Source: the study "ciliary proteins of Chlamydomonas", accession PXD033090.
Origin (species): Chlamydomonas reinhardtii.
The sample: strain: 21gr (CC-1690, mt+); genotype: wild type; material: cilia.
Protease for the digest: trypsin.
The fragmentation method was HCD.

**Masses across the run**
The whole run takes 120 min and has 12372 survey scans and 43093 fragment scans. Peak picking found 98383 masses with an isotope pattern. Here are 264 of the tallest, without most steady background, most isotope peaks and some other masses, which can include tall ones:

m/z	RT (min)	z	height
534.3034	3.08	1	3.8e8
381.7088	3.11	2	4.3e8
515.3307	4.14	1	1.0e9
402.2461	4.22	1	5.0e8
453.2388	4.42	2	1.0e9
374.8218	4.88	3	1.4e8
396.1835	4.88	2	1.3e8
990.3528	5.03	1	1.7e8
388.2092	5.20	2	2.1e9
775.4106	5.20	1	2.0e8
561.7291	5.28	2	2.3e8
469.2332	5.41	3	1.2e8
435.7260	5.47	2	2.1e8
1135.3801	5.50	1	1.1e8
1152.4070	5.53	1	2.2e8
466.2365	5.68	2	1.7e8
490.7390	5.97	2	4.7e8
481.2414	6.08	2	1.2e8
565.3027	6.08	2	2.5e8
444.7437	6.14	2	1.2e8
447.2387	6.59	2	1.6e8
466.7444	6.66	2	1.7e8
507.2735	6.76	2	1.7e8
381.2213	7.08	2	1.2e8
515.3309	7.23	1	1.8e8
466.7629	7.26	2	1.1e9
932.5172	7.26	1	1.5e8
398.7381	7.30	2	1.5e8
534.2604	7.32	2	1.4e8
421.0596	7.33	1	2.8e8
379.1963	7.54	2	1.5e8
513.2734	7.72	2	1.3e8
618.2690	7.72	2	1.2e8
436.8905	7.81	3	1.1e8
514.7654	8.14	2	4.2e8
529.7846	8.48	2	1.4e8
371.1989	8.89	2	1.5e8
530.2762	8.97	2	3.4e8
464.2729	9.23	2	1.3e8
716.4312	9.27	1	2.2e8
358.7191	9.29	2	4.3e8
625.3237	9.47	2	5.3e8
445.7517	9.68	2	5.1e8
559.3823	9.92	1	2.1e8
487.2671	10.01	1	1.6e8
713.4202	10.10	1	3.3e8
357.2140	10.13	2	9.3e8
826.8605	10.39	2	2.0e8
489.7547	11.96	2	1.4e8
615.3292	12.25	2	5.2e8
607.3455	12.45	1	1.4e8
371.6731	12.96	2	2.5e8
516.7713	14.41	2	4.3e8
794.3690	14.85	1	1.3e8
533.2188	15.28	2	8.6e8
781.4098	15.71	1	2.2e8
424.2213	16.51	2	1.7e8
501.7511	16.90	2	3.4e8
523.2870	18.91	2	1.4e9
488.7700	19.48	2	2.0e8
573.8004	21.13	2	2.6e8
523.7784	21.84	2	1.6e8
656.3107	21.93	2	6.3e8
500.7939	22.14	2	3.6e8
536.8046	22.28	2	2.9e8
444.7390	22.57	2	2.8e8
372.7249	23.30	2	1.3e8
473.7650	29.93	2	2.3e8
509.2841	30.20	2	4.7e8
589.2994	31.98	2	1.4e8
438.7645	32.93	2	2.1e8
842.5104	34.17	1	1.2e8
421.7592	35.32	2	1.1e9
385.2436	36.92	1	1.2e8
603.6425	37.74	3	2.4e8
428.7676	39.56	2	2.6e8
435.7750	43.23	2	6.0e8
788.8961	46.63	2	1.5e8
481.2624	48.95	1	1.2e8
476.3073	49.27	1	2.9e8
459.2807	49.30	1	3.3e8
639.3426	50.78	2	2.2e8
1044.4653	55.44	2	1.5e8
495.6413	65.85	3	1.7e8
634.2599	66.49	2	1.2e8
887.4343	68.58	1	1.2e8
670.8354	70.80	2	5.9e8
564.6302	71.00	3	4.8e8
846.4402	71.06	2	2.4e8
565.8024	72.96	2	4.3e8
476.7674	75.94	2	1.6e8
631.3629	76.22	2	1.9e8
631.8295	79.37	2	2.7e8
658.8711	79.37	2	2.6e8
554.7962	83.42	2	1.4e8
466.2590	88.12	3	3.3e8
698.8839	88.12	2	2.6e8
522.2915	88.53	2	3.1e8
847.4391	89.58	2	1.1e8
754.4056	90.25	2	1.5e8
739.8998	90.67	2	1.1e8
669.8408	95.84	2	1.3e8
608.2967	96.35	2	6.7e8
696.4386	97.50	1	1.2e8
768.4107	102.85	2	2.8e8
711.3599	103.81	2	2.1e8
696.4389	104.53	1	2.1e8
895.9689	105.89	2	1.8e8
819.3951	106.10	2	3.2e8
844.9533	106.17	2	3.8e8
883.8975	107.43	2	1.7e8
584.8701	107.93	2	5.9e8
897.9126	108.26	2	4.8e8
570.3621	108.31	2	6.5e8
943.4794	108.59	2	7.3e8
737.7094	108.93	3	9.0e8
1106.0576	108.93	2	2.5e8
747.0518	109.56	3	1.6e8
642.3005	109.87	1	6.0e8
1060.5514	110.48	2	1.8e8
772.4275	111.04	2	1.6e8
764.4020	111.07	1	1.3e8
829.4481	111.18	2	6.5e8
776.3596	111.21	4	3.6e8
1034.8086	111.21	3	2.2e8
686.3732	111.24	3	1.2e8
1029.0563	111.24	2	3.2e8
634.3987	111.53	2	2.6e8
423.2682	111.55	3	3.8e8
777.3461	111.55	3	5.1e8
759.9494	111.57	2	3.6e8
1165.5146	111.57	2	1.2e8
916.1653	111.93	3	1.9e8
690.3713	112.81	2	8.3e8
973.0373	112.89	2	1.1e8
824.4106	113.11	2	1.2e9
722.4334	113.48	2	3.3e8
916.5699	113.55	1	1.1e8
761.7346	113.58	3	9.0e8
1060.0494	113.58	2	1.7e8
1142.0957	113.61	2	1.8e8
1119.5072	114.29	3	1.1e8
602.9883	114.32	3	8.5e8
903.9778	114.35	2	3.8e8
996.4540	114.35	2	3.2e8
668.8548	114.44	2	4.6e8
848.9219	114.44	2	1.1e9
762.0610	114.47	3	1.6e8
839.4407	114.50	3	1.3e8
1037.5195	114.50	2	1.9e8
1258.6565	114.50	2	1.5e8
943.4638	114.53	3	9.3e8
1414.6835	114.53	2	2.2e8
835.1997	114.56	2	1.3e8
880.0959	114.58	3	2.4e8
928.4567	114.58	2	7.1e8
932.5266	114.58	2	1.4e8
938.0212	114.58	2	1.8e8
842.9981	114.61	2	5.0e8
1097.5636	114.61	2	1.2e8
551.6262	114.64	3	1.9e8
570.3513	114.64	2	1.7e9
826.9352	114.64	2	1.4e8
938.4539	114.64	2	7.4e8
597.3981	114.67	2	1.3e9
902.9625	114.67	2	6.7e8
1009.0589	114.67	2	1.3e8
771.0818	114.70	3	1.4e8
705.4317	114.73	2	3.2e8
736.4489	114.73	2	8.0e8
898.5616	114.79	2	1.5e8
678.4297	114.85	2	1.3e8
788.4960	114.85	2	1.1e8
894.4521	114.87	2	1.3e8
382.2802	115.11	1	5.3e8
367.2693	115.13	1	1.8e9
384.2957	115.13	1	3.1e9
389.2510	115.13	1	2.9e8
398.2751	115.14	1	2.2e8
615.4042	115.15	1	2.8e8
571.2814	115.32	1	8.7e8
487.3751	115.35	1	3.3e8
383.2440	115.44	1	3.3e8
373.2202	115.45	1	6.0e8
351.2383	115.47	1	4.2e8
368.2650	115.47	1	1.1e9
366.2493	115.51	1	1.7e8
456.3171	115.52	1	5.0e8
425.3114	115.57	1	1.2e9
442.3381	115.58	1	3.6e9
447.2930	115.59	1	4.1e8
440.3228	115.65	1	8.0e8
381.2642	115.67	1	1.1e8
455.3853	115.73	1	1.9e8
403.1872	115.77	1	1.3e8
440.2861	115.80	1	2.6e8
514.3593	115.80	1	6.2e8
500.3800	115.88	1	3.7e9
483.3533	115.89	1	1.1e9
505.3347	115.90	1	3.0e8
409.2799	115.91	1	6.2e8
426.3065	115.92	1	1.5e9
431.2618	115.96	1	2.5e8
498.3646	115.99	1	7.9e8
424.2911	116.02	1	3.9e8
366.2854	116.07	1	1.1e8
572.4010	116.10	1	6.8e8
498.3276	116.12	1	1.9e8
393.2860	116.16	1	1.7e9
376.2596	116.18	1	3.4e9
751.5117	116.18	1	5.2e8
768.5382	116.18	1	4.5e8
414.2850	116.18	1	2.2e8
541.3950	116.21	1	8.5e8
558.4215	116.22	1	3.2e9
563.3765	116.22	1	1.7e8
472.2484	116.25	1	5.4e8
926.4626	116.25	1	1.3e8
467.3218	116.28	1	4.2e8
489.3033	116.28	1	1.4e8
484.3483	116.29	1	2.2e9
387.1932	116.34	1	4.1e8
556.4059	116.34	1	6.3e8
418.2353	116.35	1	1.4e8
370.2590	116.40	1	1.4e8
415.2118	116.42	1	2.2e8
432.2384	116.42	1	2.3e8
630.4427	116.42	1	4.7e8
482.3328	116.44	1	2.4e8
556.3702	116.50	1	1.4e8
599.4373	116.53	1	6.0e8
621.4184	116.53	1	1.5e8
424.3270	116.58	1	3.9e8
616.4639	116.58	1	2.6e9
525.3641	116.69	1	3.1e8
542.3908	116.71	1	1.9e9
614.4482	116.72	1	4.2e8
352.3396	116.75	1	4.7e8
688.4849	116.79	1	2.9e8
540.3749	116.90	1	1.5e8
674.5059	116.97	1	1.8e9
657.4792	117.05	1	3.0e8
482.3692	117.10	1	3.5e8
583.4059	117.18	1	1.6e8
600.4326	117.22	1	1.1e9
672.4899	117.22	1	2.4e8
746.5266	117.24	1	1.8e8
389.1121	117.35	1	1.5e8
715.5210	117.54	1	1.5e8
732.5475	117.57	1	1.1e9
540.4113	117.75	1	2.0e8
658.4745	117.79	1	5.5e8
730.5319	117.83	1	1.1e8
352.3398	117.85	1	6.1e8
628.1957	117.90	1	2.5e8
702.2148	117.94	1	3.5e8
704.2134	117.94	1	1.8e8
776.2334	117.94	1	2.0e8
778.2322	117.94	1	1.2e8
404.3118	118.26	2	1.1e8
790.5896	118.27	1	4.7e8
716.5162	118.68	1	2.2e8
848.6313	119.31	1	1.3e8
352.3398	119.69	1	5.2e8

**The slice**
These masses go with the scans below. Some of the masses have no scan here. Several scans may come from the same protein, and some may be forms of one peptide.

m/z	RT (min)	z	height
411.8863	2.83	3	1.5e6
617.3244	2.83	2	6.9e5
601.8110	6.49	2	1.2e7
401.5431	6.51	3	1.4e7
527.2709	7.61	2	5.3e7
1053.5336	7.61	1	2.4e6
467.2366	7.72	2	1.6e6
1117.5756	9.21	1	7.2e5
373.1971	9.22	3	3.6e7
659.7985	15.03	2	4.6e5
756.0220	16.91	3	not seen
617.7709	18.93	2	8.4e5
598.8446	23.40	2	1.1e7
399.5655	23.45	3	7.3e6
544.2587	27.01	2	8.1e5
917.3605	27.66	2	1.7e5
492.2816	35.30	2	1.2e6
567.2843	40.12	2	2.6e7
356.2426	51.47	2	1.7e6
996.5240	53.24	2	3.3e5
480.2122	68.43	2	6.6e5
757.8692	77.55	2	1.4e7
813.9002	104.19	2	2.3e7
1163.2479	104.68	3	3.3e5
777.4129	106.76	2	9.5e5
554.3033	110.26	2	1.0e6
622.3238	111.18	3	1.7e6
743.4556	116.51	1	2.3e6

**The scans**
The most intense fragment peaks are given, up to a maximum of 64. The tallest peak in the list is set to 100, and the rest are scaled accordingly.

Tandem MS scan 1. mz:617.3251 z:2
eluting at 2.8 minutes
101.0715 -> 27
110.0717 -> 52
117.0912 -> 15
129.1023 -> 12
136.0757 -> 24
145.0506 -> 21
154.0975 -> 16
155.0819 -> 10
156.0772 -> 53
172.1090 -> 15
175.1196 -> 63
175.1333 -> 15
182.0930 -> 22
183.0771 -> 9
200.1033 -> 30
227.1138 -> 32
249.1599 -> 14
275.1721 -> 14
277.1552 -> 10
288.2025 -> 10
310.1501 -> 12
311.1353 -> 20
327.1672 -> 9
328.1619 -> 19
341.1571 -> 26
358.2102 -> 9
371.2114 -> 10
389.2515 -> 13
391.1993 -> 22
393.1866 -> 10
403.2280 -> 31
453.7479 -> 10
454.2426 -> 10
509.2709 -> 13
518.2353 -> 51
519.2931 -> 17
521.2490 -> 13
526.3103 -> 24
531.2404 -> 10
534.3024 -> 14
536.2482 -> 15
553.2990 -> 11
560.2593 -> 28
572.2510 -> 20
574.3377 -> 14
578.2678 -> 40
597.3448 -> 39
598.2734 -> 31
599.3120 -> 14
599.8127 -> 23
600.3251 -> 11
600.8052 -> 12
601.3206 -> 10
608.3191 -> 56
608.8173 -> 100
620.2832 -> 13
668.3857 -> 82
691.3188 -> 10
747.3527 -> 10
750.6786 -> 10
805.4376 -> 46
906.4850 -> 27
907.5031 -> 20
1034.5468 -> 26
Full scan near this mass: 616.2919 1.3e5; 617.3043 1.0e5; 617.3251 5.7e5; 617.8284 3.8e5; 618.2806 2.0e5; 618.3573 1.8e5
Annotation: 608.82 is prec-17^2 | 668.39 is y6 | 175.12 is y1 | 608.32 is prec-18^2 | 110.07 is immonium H | 805.44 is y7 | 597.34 is y5 | 403.23 is y7^2 | 200.10 is b2 | 101.07 is a1 | 906.49 is y8 | 1034.55 is y9 | 526.31 is y4 | 182.09 is b2-18 | 311.14 is b3-17 | 328.16 is b3 | 172.11 is a2 | 389.25 is y3 | 620.28 is b6-17 | 509.27 is y9-17^2 | 310.15 is b3-18 | 553.30 is y10^2 | 691.32 is b7-17 | 453.75 is y8^2 | 288.20 is y2 | 183.08 is b2-17
Sequence: QAQTHAAHTLR - 99%

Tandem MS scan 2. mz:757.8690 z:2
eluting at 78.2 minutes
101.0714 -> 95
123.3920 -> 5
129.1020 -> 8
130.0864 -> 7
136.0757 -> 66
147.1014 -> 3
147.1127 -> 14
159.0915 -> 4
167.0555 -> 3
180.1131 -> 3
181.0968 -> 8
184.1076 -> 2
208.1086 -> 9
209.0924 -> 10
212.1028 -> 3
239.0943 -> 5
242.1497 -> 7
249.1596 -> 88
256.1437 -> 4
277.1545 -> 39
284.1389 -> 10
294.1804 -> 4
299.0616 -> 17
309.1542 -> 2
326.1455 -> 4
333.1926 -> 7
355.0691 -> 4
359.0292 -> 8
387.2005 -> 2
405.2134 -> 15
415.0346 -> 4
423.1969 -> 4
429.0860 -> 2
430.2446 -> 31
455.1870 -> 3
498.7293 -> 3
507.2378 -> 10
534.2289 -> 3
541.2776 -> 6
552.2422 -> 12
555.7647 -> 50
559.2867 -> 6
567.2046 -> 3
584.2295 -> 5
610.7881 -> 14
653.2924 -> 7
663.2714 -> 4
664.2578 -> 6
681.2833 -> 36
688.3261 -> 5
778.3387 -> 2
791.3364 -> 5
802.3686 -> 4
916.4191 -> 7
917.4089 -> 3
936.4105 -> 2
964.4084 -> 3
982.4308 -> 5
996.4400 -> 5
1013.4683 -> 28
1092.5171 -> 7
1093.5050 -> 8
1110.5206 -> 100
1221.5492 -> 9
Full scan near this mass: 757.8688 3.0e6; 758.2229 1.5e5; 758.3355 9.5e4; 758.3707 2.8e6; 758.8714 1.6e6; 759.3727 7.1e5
Annotation: 1110.52 is y9 | 101.07 is immonium Q | 249.16 is a2 | 136.08 is immonium Y | 555.76 is y9^2 | 277.15 is b2 | 681.28 is internal PPNNEE | 430.24 is y3 | 1013.47 is y8 | 405.21 is b3 | 610.79 is y10-18^2 | 147.11 is y1 | 552.24 is internal PPNNE | 507.24 is y8^2 | 284.14 is internal PW | 1221.55 is y10-17 | 129.10 is y1-18 | 242.15 is internal LQ | 130.09 is y1-17 | 916.42 is y7 | 333.19 is y2 | 1092.52 is y9-18 | 541.28 is y4-18 | 559.29 is y4 | 584.23 is internal PNNEE | 688.33 is y5 | 996.44 is y8-17 | 159.09 is immonium W | 802.37 is y6 | 256.14 is internal PW-28 | 423.20 is internal PPNN | 326.15 is internal PNN | 455.19 is internal PNNE | 498.73 is y8-17^2 | 212.10 is internal PN | 387.20 is b3-18 | 184.11 is internal PN-28 | 309.15 is internal PPN
Sequence: YLQPPNNEEPWK - 99%

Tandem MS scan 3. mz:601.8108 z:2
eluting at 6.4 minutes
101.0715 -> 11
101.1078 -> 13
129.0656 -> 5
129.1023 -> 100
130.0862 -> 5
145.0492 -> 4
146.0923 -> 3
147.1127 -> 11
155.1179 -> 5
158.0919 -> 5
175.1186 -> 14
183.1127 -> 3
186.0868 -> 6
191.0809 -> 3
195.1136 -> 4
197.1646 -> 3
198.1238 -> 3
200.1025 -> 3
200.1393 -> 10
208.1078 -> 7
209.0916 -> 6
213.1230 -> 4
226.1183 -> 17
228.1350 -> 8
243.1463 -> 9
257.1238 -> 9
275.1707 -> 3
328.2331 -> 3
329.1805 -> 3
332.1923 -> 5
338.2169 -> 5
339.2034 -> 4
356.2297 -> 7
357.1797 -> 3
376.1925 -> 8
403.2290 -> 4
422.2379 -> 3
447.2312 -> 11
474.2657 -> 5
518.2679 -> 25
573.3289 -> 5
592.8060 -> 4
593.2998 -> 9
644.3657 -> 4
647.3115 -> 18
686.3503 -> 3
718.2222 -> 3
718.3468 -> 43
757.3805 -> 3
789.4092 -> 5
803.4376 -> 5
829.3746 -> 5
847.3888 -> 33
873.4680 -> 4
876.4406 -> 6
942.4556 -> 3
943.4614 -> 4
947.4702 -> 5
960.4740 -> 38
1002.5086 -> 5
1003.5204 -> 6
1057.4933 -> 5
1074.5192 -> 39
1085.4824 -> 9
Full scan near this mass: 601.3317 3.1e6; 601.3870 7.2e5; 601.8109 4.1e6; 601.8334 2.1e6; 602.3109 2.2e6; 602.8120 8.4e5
Annotation: 718.35 is y8 | 1074.52 is y11 | 960.47 is y10 | 847.39 is y9 | 518.27 is y6 | 647.31 is y7 | 226.12 is b2-17 | 175.12 is y1 | 101.11 is a1 | 447.23 is y5 | 101.07 is internal AG-28 | 200.14 is internal NL-28 | 593.30 is prec-17^2 | 243.15 is b2 | 376.19 is y4 | 228.14 is internal NL | 356.23 is b3 | 158.09 is y1-17 | 1057.49 is y11-17 | 338.22 is b3-18 | 829.37 is y9-18 | 129.07 is internal AG | 592.81 is prec-18^2 | 339.20 is b3-17 | 200.10 is internal AAG | 942.46 is y10-18 | 357.18 is internal NLE | 328.23 is a3
Sequence: KNLEAEAAGSGR - 99%

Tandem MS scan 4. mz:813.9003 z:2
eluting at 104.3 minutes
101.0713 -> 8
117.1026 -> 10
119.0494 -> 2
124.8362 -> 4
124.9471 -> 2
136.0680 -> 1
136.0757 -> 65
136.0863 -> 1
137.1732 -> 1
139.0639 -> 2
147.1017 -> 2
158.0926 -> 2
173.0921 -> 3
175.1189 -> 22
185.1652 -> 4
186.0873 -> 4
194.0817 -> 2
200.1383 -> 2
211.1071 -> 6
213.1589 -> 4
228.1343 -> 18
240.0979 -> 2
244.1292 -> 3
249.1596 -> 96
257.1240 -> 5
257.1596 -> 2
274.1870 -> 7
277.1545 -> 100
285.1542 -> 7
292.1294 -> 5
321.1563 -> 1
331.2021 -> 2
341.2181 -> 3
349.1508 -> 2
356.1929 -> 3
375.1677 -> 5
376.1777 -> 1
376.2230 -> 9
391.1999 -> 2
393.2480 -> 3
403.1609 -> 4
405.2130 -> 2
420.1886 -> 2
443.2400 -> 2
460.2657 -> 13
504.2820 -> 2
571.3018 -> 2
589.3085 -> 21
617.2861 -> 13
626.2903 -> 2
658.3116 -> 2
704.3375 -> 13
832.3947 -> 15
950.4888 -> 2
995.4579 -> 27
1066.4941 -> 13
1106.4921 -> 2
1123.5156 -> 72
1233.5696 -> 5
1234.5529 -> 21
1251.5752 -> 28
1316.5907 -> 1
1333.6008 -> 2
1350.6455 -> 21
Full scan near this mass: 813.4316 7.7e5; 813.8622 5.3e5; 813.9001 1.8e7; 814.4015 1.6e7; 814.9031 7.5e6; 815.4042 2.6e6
Annotation: 277.15 is b2 | 249.16 is a2 | 1123.52 is y9 | 136.08 is immonium Y | 1251.58 is y10 | 995.46 is y7 | 175.12 is y1 | 589.31 is y4 | 1350.65 is y11 | 1234.55 is y10-17 | 228.13 is internal VQ | 832.39 is y6 | 460.27 is y3 | 1066.49 is y8 | 617.29 is y10-18^2 | 704.34 is y5 | 376.22 is b3 | 101.07 is immonium Q | 285.15 is internal VQG | 274.19 is y2 | 292.13 is internal YQ | 1233.57 is y10-18 | 257.12 is internal QGA | 185.17 is internal LV-28 | 213.16 is internal LV | 186.09 is internal QG | 341.22 is internal LVQ | 356.19 is internal VQGA | 158.09 is y1-17 | 420.19 is internal QGAY | 504.28 is b4 | 571.30 is y4-18 | 257.16 is y2-17 | 626.29 is y10^2 | 1106.49 is y9-17 | 443.24 is y3-17 | 200.14 is internal VQ-28
Sequence: YLVQGAYQDEWVR - 99%

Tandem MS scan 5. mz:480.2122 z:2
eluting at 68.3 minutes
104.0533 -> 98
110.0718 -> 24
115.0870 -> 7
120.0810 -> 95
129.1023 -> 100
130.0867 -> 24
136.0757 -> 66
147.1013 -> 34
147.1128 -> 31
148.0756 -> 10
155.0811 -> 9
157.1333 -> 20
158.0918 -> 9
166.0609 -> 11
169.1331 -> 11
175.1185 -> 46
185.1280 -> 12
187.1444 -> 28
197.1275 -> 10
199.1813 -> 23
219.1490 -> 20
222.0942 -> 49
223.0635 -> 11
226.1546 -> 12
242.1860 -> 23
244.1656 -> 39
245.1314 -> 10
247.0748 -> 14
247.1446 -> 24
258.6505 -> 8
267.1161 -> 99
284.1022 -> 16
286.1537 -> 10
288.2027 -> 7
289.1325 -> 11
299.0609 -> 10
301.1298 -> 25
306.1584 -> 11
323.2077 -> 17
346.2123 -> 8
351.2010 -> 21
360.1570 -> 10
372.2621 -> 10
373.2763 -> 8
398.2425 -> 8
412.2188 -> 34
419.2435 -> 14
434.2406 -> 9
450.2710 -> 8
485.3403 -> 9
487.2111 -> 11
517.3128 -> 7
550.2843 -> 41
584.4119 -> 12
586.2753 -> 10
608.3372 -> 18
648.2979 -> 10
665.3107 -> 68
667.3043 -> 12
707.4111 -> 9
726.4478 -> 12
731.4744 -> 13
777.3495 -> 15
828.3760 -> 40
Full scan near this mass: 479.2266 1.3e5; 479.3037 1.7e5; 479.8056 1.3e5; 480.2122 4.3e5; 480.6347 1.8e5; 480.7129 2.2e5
Annotation: 267.12 is a2 | 104.05 is immonium M | 665.31 is y5 | 136.08 is immonium Y | 175.12 is y1 | 550.28 is y4 | 828.38 is y6 | 419.24 is y3 | 289.13 is y2-17 | 306.16 is y2 | 360.16 is internal DML | 158.09 is y1-17
Sequence: MYDMLMR - 99%

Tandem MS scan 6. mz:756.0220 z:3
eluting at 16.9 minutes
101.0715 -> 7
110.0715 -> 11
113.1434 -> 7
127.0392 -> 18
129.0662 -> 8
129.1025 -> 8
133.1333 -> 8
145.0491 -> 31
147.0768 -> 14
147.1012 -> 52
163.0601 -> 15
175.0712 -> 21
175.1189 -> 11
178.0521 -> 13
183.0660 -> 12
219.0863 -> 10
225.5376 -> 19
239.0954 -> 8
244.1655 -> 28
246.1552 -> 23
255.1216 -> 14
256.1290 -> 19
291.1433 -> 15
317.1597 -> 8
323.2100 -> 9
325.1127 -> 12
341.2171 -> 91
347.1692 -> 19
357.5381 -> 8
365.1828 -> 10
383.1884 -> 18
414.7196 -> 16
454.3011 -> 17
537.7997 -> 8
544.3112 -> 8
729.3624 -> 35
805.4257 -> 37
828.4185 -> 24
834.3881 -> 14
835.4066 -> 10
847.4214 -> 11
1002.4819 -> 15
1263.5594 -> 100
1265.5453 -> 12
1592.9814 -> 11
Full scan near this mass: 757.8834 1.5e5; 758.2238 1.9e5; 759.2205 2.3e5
Annotation: none
Sequence: none found

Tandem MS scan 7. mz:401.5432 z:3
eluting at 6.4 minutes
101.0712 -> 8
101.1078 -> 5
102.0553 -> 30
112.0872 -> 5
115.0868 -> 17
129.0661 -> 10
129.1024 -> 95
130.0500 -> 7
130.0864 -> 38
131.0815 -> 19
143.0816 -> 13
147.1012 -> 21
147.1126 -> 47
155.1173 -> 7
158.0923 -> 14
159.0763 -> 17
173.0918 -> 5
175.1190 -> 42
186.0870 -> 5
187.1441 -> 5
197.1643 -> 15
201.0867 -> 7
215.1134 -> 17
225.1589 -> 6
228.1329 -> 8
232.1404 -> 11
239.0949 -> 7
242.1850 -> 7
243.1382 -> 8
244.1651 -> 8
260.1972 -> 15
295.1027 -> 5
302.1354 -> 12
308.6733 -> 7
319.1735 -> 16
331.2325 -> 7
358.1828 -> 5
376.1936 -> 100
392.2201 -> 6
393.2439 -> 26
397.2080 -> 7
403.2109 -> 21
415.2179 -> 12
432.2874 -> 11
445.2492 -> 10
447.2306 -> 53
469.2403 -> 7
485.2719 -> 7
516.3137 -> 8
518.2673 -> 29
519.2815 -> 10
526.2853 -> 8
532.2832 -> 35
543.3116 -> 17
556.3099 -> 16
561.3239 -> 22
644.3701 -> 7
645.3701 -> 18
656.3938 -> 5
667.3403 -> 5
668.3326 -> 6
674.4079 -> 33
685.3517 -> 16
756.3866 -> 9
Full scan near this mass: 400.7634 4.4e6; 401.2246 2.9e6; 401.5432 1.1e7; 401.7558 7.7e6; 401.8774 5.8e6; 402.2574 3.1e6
Same neutral mass as scan 3, at another charge and at about the same time. The peaks in common include scan 3's y1, y4, y5 and y6.
Annotation: 376.19 is y4 | 447.23 is y5 | 175.12 is y1 | 102.06 is immonium E | 518.27 is y6 | 215.11 is y2-17 | 685.35 is b6 | 556.31 is b5 | 319.17 is y3 | 158.09 is y1-17 | 232.14 is y2 | 756.39 is b7 | 243.14 is b4^2 | 485.27 is b4 | 101.11 is a1 | 112.09 is immonium R-17 | 667.34 is b6-18 | 358.18 is y4-18
Sequence: KNLEAEAAGSGR - 98%
Likely interfering peptide: KLETAIK (2+), giving 147.11 is y1 | 242.19 is b2 | 260.20 is y2 | 331.23 is y3 | 543.31 is b5 | 561.32 is y5 | 656.39 is b6 | 674.41 is y6

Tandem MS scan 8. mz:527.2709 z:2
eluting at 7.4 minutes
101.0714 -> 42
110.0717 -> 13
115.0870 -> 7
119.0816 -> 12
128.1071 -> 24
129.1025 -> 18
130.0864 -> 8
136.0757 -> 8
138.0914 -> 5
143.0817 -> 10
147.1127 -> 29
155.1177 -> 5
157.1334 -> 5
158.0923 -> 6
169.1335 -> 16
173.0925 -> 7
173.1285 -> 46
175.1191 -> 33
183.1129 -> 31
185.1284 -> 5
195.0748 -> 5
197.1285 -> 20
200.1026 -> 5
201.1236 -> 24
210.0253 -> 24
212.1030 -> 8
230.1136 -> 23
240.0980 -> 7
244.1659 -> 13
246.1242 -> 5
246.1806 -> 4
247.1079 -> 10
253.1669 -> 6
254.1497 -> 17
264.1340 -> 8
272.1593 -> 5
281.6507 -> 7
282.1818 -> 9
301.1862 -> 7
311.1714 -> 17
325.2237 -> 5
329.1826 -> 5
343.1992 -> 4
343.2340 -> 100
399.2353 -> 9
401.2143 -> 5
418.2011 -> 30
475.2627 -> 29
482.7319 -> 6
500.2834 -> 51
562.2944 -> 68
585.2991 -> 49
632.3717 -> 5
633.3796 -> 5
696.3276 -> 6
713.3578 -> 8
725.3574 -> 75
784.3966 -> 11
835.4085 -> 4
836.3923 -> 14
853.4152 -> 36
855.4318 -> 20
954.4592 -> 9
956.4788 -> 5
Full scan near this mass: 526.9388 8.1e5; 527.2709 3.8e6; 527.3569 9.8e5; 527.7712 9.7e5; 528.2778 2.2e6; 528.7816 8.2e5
Annotation: 725.36 is y7 | 562.29 is y6 | 173.13 is a2 | 101.07 is immonium Q | 853.42 is y8 | 175.12 is y1 | 183.11 is b2-18 | 475.26 is y5 | 201.12 is b2 | 230.11 is internal TQ | 311.17 is b3-18 | 836.39 is y8-17 | 954.46 is y9 | 136.08 is immonium Y | 212.10 is internal TQ-18 | 281.65 is y6^2 | 301.19 is a3 | 158.09 is y1-17 | 401.21 is y4-17 | 329.18 is b3 | 835.41 is y8-18
Sequence: VTQYSGGSVR - 99%

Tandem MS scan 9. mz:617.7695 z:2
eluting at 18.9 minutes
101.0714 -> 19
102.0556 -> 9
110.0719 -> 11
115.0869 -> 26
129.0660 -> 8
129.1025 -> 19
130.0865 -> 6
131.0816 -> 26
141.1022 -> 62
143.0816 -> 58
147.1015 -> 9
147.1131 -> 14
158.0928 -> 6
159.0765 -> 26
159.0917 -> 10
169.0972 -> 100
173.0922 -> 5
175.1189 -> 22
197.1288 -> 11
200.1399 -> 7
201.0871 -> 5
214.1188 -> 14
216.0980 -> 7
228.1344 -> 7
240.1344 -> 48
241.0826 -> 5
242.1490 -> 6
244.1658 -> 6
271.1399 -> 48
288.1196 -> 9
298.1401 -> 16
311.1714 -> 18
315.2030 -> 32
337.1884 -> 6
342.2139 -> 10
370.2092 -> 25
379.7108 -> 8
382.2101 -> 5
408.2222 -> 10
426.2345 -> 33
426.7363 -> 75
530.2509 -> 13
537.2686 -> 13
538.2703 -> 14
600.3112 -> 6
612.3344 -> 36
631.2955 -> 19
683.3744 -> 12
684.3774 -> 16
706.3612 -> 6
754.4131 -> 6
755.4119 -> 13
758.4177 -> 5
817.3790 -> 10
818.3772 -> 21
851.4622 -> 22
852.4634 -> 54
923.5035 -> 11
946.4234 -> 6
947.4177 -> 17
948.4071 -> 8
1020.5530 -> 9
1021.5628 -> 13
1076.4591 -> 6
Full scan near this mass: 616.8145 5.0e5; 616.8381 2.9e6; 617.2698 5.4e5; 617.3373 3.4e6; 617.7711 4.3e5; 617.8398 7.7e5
Annotation: 159.08 is b2 | 131.08 is a2 | 175.12 is y1 | 818.38 is y6 13C | 631.30 is y5 | 530.25 is y4 | 110.07 is immonium H | 817.38 is y6 | 159.09 is immonium W | 288.12 is b3 | 102.06 is immonium E | 158.09 is y1-17 | 946.42 is y7
Sequence: SAEEWTSHMR via the M+1 peak - 80% or other - 20%

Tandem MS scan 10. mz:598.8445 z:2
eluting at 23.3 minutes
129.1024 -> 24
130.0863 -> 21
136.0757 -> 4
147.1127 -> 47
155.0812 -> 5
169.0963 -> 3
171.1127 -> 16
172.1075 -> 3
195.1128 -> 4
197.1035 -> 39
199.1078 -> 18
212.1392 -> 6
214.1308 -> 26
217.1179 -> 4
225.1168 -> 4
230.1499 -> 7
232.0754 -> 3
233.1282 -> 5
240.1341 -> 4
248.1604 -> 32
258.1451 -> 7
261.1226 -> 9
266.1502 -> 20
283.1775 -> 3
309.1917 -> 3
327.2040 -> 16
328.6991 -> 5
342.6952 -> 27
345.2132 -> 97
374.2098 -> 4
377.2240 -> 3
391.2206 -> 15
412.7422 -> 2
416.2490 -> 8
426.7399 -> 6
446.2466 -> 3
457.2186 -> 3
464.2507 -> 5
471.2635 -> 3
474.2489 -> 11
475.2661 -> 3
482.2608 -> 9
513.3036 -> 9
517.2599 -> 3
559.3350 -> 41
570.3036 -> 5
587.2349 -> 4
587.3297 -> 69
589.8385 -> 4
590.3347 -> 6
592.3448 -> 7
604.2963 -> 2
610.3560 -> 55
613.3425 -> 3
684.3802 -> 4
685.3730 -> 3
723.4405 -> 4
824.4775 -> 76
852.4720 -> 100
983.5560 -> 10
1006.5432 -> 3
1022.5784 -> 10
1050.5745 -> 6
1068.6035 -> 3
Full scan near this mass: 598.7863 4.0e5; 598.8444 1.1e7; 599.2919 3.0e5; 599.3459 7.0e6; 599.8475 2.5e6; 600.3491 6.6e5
Annotation: 852.47 is b8 | 345.21 is y3 | 824.48 is a8 | 587.33 is b5 | 610.36 is y6 | 147.11 is y1 | 559.34 is a5 | 197.10 is b2-17 | 248.16 is y2 | 342.70 is b6^2 | 214.13 is b2 | 129.10 is y1-18 | 130.09 is y1-17 | 266.15 is internal PPA | 199.11 is internal PT | 171.11 is internal PT-28 | 327.20 is y3-18 | 391.22 is b7^2 | 474.25 is b4 | 1022.58 is a10 | 983.56 is y9 | 261.12 is internal PY | 513.30 is y5 | 416.25 is y4 | 592.34 is y6-18 | 230.15 is y2-18 | 426.74 is b8^2 | 1050.57 is b10 | 590.33 is prec-17^2 | 570.30 is b5-17 | 233.13 is internal PY-28 | 464.25 is internal PPAPT | 374.21 is internal PYI | 136.08 is immonium Y | 195.11 is internal PP | 589.84 is prec-18^2 | 684.38 is b6 | 723.44 is y7 | 475.27 is b9^2 | 169.10 is internal PA | 457.22 is b4-17 | 471.26 is internal PYIP
Sequence: GRPYIPPAPTK - 99%

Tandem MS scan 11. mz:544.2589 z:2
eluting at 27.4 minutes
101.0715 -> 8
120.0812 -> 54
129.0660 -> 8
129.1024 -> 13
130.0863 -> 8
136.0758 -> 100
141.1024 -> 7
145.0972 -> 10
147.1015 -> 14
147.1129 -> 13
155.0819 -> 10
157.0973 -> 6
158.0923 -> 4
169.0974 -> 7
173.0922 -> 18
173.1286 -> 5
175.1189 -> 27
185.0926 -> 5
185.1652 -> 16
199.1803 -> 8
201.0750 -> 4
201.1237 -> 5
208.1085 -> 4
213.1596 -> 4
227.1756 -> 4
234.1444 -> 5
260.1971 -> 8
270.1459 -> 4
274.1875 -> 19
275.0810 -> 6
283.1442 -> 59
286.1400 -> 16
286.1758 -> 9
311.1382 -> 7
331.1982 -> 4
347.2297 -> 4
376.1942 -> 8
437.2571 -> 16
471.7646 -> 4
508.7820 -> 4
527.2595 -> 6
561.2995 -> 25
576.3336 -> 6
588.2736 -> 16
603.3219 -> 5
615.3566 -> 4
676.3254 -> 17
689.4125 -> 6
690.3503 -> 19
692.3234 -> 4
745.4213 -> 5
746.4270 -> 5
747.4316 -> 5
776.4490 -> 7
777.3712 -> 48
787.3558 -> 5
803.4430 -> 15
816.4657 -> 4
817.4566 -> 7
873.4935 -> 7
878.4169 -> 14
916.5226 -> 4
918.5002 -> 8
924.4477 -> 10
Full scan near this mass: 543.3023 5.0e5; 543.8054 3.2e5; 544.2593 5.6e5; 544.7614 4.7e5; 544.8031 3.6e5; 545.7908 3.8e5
Annotation: none
Sequence: not identified

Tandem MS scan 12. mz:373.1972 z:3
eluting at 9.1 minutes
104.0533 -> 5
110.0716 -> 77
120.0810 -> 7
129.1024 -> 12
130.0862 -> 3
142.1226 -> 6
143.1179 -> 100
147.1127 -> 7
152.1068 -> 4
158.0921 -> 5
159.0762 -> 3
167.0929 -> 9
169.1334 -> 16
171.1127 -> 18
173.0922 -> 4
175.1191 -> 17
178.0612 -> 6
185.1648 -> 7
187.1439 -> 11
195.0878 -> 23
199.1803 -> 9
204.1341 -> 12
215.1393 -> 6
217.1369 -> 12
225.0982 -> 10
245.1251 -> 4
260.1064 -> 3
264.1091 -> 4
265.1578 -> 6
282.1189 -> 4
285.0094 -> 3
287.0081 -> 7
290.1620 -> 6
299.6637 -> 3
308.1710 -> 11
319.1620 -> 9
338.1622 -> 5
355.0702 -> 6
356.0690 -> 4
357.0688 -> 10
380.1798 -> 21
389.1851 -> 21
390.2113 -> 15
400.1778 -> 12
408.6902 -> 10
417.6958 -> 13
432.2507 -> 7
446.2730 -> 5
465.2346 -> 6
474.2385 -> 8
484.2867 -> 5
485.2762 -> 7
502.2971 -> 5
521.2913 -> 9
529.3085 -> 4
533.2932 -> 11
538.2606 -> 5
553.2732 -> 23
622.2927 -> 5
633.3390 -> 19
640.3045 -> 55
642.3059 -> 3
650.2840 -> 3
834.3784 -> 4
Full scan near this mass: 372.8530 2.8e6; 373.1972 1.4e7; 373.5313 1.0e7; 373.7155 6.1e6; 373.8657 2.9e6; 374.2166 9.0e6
Annotation: 143.12 is a2 | 110.07 is immonium H | 640.30 is y6 | 553.27 is y5 | 195.09 is internal GH | 389.19 is y7^2 | 380.18 is y7-18^2 | 171.11 is b2 | 175.12 is y1 | 390.21 is y4 | 417.70 is y8^2 | 308.17 is internal LGH | 408.69 is y8-18^2 | 225.10 is internal HS | 167.09 is internal GH-28 | 474.24 is y9^2 | 465.23 is y9-18^2 | 158.09 is y1-17 | 622.29 is y6-18 | 245.13 is y2-17 | 282.12 is internal GHS | 834.38 is y8 | 264.11 is internal GHS-18 | 159.08 is internal AS
Sequence: AVLGHSYGASR - 99%

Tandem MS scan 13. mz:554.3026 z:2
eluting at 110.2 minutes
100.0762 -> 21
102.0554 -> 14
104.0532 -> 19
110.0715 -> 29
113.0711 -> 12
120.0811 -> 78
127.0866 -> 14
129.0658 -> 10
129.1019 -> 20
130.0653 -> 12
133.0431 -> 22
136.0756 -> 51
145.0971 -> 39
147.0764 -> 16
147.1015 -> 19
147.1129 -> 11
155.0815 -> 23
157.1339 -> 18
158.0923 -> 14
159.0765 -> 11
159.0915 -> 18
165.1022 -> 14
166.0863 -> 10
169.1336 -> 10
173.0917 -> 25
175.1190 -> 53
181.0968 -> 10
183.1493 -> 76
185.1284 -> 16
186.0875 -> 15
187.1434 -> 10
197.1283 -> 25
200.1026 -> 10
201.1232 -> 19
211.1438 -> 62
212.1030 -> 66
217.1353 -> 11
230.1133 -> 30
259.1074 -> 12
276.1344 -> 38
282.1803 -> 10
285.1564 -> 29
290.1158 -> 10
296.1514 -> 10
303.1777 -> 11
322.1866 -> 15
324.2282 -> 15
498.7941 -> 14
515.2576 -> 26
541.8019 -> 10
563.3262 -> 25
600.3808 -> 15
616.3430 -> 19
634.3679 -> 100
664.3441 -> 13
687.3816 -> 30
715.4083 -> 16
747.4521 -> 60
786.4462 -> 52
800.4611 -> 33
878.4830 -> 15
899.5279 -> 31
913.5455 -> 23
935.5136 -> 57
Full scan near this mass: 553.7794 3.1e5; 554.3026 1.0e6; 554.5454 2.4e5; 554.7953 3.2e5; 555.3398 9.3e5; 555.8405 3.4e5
Annotation: 634.37 is y5 | 120.08 is immonium F | 212.10 is b3-18 | 747.45 is y6 | 935.51 is y8 | 175.12 is y1 | 145.10 is a2 | 230.11 is b3 | 173.09 is b2 | 563.33 is y4 | 155.08 is b2-18 | 104.05 is immonium M | 322.19 is y2 | 878.48 is y7 | 158.09 is y1-17 | 290.12 is internal TGM
Sequence: ATGMIAQLFR - 99%

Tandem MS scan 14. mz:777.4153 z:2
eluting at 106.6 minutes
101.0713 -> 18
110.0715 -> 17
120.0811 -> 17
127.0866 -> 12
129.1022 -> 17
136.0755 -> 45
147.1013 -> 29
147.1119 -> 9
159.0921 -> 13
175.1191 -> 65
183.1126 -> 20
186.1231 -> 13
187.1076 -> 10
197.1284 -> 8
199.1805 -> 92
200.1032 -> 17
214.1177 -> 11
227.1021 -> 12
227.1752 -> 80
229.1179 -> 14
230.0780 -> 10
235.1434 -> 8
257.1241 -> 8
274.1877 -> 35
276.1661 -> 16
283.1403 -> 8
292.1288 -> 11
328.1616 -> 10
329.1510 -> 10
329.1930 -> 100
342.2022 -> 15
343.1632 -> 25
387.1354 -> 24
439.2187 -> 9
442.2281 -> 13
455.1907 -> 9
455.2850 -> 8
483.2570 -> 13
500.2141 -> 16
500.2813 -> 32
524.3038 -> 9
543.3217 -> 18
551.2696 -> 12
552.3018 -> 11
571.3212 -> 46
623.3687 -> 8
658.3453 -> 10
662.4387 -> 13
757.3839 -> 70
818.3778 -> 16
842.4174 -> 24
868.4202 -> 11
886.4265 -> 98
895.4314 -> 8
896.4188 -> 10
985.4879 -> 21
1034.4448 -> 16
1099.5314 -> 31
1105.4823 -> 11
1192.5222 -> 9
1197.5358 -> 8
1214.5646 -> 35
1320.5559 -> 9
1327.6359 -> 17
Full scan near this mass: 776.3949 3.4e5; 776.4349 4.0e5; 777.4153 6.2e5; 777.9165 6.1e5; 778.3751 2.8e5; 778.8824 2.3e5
Annotation: 886.43 is y8 | 199.18 is a2 | 227.18 is b2 | 757.38 is y7 | 175.12 is y1 | 571.32 is y5 | 1214.56 is y11 | 274.19 is y2 | 500.28 is y4 | 1099.53 is y10 | 343.16 is internal LDN | 985.49 is y9 | 1327.64 is y12 | 342.20 is internal LLD | 229.12 is internal LD | 186.12 is internal NV-28 | 483.26 is y4-17 | 442.23 is internal LDNV | 227.10 is internal PE | 552.30 is b5-17 | 868.42 is y8-18 | 214.12 is internal NV | 230.08 is internal DN | 1197.54 is y11-17 | 455.29 is b4
Sequence: LLLDNVEGEAPEVR - 99%

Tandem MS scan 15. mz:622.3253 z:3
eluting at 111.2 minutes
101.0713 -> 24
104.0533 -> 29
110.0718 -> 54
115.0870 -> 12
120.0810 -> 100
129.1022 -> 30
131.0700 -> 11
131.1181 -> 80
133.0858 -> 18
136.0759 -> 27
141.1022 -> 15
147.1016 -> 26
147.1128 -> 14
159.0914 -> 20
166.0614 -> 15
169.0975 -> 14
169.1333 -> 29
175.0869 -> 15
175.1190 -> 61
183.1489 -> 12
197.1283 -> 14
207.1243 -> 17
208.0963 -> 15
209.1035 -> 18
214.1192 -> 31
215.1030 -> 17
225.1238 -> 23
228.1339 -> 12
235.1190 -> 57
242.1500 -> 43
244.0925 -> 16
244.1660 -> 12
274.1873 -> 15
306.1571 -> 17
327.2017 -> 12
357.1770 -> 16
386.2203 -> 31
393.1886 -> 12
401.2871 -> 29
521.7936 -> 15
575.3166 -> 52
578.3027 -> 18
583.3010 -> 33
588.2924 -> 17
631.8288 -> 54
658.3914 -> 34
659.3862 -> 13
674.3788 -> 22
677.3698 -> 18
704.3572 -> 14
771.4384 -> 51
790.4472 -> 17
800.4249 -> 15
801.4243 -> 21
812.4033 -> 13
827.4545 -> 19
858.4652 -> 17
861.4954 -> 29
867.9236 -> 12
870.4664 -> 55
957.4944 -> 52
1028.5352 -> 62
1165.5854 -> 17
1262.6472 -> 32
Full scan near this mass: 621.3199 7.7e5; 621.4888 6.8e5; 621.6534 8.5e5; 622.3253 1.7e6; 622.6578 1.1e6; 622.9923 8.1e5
Annotation: 120.08 is immonium F | 1028.54 is y10 | 175.12 is y1 | 235.12 is internal PH | 870.47 is y8 | 110.07 is immonium H | 631.83 is y12^2 | 957.49 is y9 | 242.15 is b2 | 658.39 is y6 | 583.30 is y11^2 | 1262.65 is y12 | 401.29 is y3 | 101.07 is immonium Q | 225.12 is b2-17 | 209.10 is internal HA | 207.12 is internal PH-28 | 306.16 is internal PHA | 215.10 is internal DV | 1165.59 is y11 | 244.09 is internal QD | 357.18 is b3 | 812.40 is y15^2 | 393.19 is internal PHAS | 867.92 is y16-17^2
Sequence: LQDVFPHASPDAADLLR - 99%

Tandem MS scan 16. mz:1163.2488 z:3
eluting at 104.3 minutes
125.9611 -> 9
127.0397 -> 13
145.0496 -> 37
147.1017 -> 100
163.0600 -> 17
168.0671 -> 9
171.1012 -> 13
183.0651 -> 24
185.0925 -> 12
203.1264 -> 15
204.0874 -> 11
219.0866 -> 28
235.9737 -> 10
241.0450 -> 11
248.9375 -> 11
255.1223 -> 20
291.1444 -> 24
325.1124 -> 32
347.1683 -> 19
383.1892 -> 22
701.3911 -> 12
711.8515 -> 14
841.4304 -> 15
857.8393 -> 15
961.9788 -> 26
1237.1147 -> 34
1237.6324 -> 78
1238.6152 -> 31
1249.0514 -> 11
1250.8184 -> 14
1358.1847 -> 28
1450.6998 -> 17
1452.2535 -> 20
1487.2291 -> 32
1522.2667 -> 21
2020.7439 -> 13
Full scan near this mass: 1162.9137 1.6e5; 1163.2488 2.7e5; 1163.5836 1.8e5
Annotation: none
Sequence: unidentified

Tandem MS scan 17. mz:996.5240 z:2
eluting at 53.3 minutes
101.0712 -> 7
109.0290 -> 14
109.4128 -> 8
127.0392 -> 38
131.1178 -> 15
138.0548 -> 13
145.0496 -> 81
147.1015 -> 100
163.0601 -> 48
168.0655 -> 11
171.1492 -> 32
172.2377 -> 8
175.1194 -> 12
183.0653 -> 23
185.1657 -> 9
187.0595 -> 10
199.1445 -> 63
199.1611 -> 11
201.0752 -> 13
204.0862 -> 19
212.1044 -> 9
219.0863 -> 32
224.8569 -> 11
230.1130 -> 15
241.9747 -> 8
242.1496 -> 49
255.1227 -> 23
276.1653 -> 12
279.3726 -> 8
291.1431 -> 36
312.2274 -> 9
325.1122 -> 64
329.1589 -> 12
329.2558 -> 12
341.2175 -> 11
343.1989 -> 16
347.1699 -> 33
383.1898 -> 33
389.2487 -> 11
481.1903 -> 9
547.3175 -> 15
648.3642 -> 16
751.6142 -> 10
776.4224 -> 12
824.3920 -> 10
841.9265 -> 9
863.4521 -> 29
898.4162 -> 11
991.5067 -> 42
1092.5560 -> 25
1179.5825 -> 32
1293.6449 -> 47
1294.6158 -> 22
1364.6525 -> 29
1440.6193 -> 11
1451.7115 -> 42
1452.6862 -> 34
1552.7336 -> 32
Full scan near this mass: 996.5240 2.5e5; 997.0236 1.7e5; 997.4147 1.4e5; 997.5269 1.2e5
Annotation: none
Sequence: none found

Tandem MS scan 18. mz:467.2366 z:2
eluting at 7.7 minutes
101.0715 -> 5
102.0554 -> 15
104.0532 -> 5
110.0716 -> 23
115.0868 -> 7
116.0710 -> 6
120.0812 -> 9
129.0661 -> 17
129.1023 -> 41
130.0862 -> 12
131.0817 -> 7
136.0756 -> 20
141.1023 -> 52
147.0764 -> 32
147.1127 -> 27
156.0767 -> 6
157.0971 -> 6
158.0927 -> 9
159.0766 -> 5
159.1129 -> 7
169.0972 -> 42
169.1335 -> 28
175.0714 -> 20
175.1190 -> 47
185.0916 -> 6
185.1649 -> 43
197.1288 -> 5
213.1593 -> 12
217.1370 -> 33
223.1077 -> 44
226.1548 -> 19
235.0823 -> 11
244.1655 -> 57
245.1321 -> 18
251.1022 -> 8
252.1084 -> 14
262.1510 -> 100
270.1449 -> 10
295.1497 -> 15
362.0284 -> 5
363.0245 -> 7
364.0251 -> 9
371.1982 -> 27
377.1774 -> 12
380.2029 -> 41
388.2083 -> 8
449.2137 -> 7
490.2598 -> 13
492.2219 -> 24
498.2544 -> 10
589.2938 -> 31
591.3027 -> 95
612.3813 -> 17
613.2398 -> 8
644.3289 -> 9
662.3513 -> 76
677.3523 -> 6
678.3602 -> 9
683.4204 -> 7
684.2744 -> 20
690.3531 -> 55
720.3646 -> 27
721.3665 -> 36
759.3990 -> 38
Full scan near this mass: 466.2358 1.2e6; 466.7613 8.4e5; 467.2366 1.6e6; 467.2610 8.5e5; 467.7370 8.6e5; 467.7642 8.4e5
Annotation: none
Sequence: not identified

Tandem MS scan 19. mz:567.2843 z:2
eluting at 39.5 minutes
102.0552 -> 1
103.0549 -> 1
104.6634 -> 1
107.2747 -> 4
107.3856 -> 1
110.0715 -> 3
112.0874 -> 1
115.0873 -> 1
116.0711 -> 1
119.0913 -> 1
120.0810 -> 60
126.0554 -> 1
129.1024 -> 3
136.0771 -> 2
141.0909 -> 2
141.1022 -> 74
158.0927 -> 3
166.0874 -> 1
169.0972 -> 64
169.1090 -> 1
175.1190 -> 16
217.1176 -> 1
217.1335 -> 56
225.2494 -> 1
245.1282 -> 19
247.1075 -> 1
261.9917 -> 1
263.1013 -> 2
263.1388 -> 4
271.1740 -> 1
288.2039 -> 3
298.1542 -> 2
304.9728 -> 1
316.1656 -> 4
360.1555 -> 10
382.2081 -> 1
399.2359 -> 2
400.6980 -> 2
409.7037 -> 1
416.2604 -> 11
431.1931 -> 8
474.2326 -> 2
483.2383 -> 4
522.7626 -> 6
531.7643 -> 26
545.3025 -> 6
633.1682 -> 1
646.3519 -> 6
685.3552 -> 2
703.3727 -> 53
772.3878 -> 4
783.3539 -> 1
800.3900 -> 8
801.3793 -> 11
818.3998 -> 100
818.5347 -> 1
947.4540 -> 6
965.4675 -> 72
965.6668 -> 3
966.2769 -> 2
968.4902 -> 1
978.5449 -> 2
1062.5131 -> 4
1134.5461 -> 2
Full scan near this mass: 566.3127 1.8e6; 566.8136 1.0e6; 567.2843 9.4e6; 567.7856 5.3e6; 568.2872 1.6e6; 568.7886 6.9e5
Annotation: 818.40 is y8 | 141.10 is a2 | 965.47 is y9 | 169.10 is b2 | 120.08 is immonium F | 217.13 is internal PF-28 | 703.37 is y7 | 531.76 is y10^2 | 245.13 is internal PF | 175.12 is y1 | 801.38 is b8 | 360.16 is internal PFD | 800.39 is y8-18 | 431.19 is b4 | 522.76 is y10-18^2 | 947.45 is y9-18 | 316.17 is b3 | 1062.51 is y10 | 483.24 is y9^2 | 158.09 is y1-17 | 474.23 is y9-18^2 | 263.10 is internal FD | 400.70 is y8-18^2 | 298.15 is b3-18 | 112.09 is immonium R-17 | 409.70 is y8^2
Sequence: APFDSVSPSAR - 75% or other - 25%

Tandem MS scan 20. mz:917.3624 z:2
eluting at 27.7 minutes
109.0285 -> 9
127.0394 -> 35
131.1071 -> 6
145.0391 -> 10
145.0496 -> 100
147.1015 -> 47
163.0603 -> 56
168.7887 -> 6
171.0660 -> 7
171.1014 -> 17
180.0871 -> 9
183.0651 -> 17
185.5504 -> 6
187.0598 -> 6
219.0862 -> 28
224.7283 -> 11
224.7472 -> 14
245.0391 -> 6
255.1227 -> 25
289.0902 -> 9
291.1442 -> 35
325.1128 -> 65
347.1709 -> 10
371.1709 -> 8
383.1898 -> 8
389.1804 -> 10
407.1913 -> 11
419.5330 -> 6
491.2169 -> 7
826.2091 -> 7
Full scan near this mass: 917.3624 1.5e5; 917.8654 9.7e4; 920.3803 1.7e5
Annotation: none
Sequence: unassigned

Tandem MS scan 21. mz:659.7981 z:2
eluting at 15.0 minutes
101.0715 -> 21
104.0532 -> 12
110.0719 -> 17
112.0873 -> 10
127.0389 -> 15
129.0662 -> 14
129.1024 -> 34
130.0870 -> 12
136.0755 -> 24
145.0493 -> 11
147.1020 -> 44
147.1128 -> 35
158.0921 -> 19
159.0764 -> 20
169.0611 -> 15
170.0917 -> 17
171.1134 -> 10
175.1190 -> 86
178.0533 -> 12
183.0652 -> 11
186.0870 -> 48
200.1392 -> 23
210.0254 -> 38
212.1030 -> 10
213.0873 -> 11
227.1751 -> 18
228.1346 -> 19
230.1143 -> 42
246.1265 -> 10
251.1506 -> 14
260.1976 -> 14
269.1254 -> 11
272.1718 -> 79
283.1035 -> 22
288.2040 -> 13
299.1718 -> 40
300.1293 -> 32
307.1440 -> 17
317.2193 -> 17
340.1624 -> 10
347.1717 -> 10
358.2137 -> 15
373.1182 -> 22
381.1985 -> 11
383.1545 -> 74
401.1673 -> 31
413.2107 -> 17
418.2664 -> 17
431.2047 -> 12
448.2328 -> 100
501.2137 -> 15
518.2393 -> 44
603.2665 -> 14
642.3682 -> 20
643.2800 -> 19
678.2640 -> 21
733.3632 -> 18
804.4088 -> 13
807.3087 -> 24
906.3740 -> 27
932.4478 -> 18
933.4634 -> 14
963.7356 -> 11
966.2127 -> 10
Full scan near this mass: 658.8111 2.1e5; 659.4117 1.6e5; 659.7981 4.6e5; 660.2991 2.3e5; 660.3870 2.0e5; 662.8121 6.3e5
Annotation: 186.09 is b2 | 518.24 is y4 | 147.11 is y1 | 129.10 is y1-18 | 300.13 is b3 | 906.37 is y7 | 807.31 is y6 | 283.10 is b3-17 | 678.26 is y5 | 101.07 is immonium Q | 158.09 is a2 | 413.21 is b4 | 307.14 is y2 | 169.06 is b2-17 | 501.21 is y4-17 | 130.09 is y1-17
Sequence: GQNLVEC[Carbamidomethyl]PNC[Carbamidomethyl]K - 99%

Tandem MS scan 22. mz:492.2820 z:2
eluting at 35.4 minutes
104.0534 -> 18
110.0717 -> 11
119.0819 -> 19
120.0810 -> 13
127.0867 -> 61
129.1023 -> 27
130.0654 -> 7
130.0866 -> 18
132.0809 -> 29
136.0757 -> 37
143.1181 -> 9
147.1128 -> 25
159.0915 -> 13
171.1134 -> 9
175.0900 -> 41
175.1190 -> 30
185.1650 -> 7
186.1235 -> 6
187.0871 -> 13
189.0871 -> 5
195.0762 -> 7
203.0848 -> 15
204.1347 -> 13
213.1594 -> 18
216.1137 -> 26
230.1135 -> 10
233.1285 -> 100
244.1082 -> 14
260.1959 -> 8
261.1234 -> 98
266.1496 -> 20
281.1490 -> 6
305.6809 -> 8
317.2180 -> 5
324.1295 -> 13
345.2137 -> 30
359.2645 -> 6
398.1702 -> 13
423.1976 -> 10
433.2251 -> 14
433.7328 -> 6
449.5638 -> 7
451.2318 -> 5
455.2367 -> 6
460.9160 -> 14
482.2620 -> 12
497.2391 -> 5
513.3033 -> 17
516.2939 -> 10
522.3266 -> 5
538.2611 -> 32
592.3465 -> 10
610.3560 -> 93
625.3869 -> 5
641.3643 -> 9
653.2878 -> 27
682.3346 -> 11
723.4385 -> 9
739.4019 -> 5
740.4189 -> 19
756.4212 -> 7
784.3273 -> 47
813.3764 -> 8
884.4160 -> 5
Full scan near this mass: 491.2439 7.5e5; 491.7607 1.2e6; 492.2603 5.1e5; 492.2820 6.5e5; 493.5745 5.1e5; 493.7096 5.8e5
Against scan 10, the neutral mass is about 213.13 Da lighter. The peaks in common include scan 10's y1, y3, y5, y6 and y7. Shifted by that mass: scan 10's b4 to 261.12 (b2 here).
Annotation: 233.13 is a2 | 261.12 is b2 | 610.36 is y6 | 136.08 is immonium Y | 345.21 is y3 | 129.10 is y1-18 | 147.11 is y1 | 266.15 is internal PPA | 130.09 is y1-17 | 513.30 is y5 | 592.35 is y6-18 | 723.44 is y7 | 305.68 is y6^2
Sequence: PYIPPAPTK - 99%

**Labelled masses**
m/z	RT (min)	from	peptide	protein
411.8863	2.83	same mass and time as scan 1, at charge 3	QAQTHAAHTLR	Uncharacterized protein (A0A2K3D6N7)
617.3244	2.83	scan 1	QAQTHAAHTLR	Uncharacterized protein (A0A2K3D6N7)
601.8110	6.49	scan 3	KNLEAEAAGSGR	CFAP77
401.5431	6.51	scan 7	KNLEAEAAGSGR	CFAP77
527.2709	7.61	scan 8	VTQYSGGSVR	CFAP77
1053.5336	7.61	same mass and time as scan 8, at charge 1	VTQYSGGSVR	CFAP77
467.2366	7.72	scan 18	unlabelled	-
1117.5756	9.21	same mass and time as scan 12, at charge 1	AVLGHSYGASR	CFAP77
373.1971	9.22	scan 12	AVLGHSYGASR	CFAP77
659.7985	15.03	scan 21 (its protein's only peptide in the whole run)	GQNLVEC[Carbamidomethyl]PNC[Carbamidomethyl]K	Uncharacterized protein (A8ITK6) (rests on one peptide)
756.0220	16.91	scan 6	unlabelled	-
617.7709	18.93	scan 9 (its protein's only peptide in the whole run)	SAEEWTSHMR via the M+1 peak (uncertain)	Uncharacterized protein (A8IYP5), if the peptide is right (rests on one peptide)
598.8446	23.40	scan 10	GRPYIPPAPTK	CFAP77
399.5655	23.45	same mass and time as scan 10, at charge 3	GRPYIPPAPTK	CFAP77
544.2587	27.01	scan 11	unlabelled	-
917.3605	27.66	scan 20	unlabelled	-
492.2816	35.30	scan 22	PYIPPAPTK	CFAP77
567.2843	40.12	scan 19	APFDSVSPSAR (uncertain)	-
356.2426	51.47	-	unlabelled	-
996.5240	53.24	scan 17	unlabelled	-
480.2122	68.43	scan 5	MYDMLMR	KAP
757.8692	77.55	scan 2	YLQPPNNEEPWK	CFAP77
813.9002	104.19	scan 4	YLVQGAYQDEWVR	CFAP77
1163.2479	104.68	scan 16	unlabelled	-
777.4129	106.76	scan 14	LLLDNVEGEAPEVR	Uncharacterized protein (A0A2K3D6N7)
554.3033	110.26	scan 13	ATGMIAQLFR	KAP
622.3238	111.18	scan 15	LQDVFPHASPDAADLLR	Mitogen-activated protein kinase (A0A2K3D1L5)
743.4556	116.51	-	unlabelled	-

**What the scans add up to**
- Scans 1 and 14: 2 peptides of Uncharacterized protein (CHLRE_12g544100v5, A0A2K3D6N7). These scans cover residues 171-195 of its 503 residues.
- Scans 2, 3, 4, 7, 8, 10, 12 and 22: 7 peptides of Cilia- and flagella-associated protein 77 (CFAP77, A8IB22). These scans cover residues 172-230 and 241-250 of its 270 residues.
- Scans 5 and 13: 2 peptides of Kinesin associated protein (KAP, Q5G8B9). These scans cover residues 225-234 and 503-509 of its 847 residues.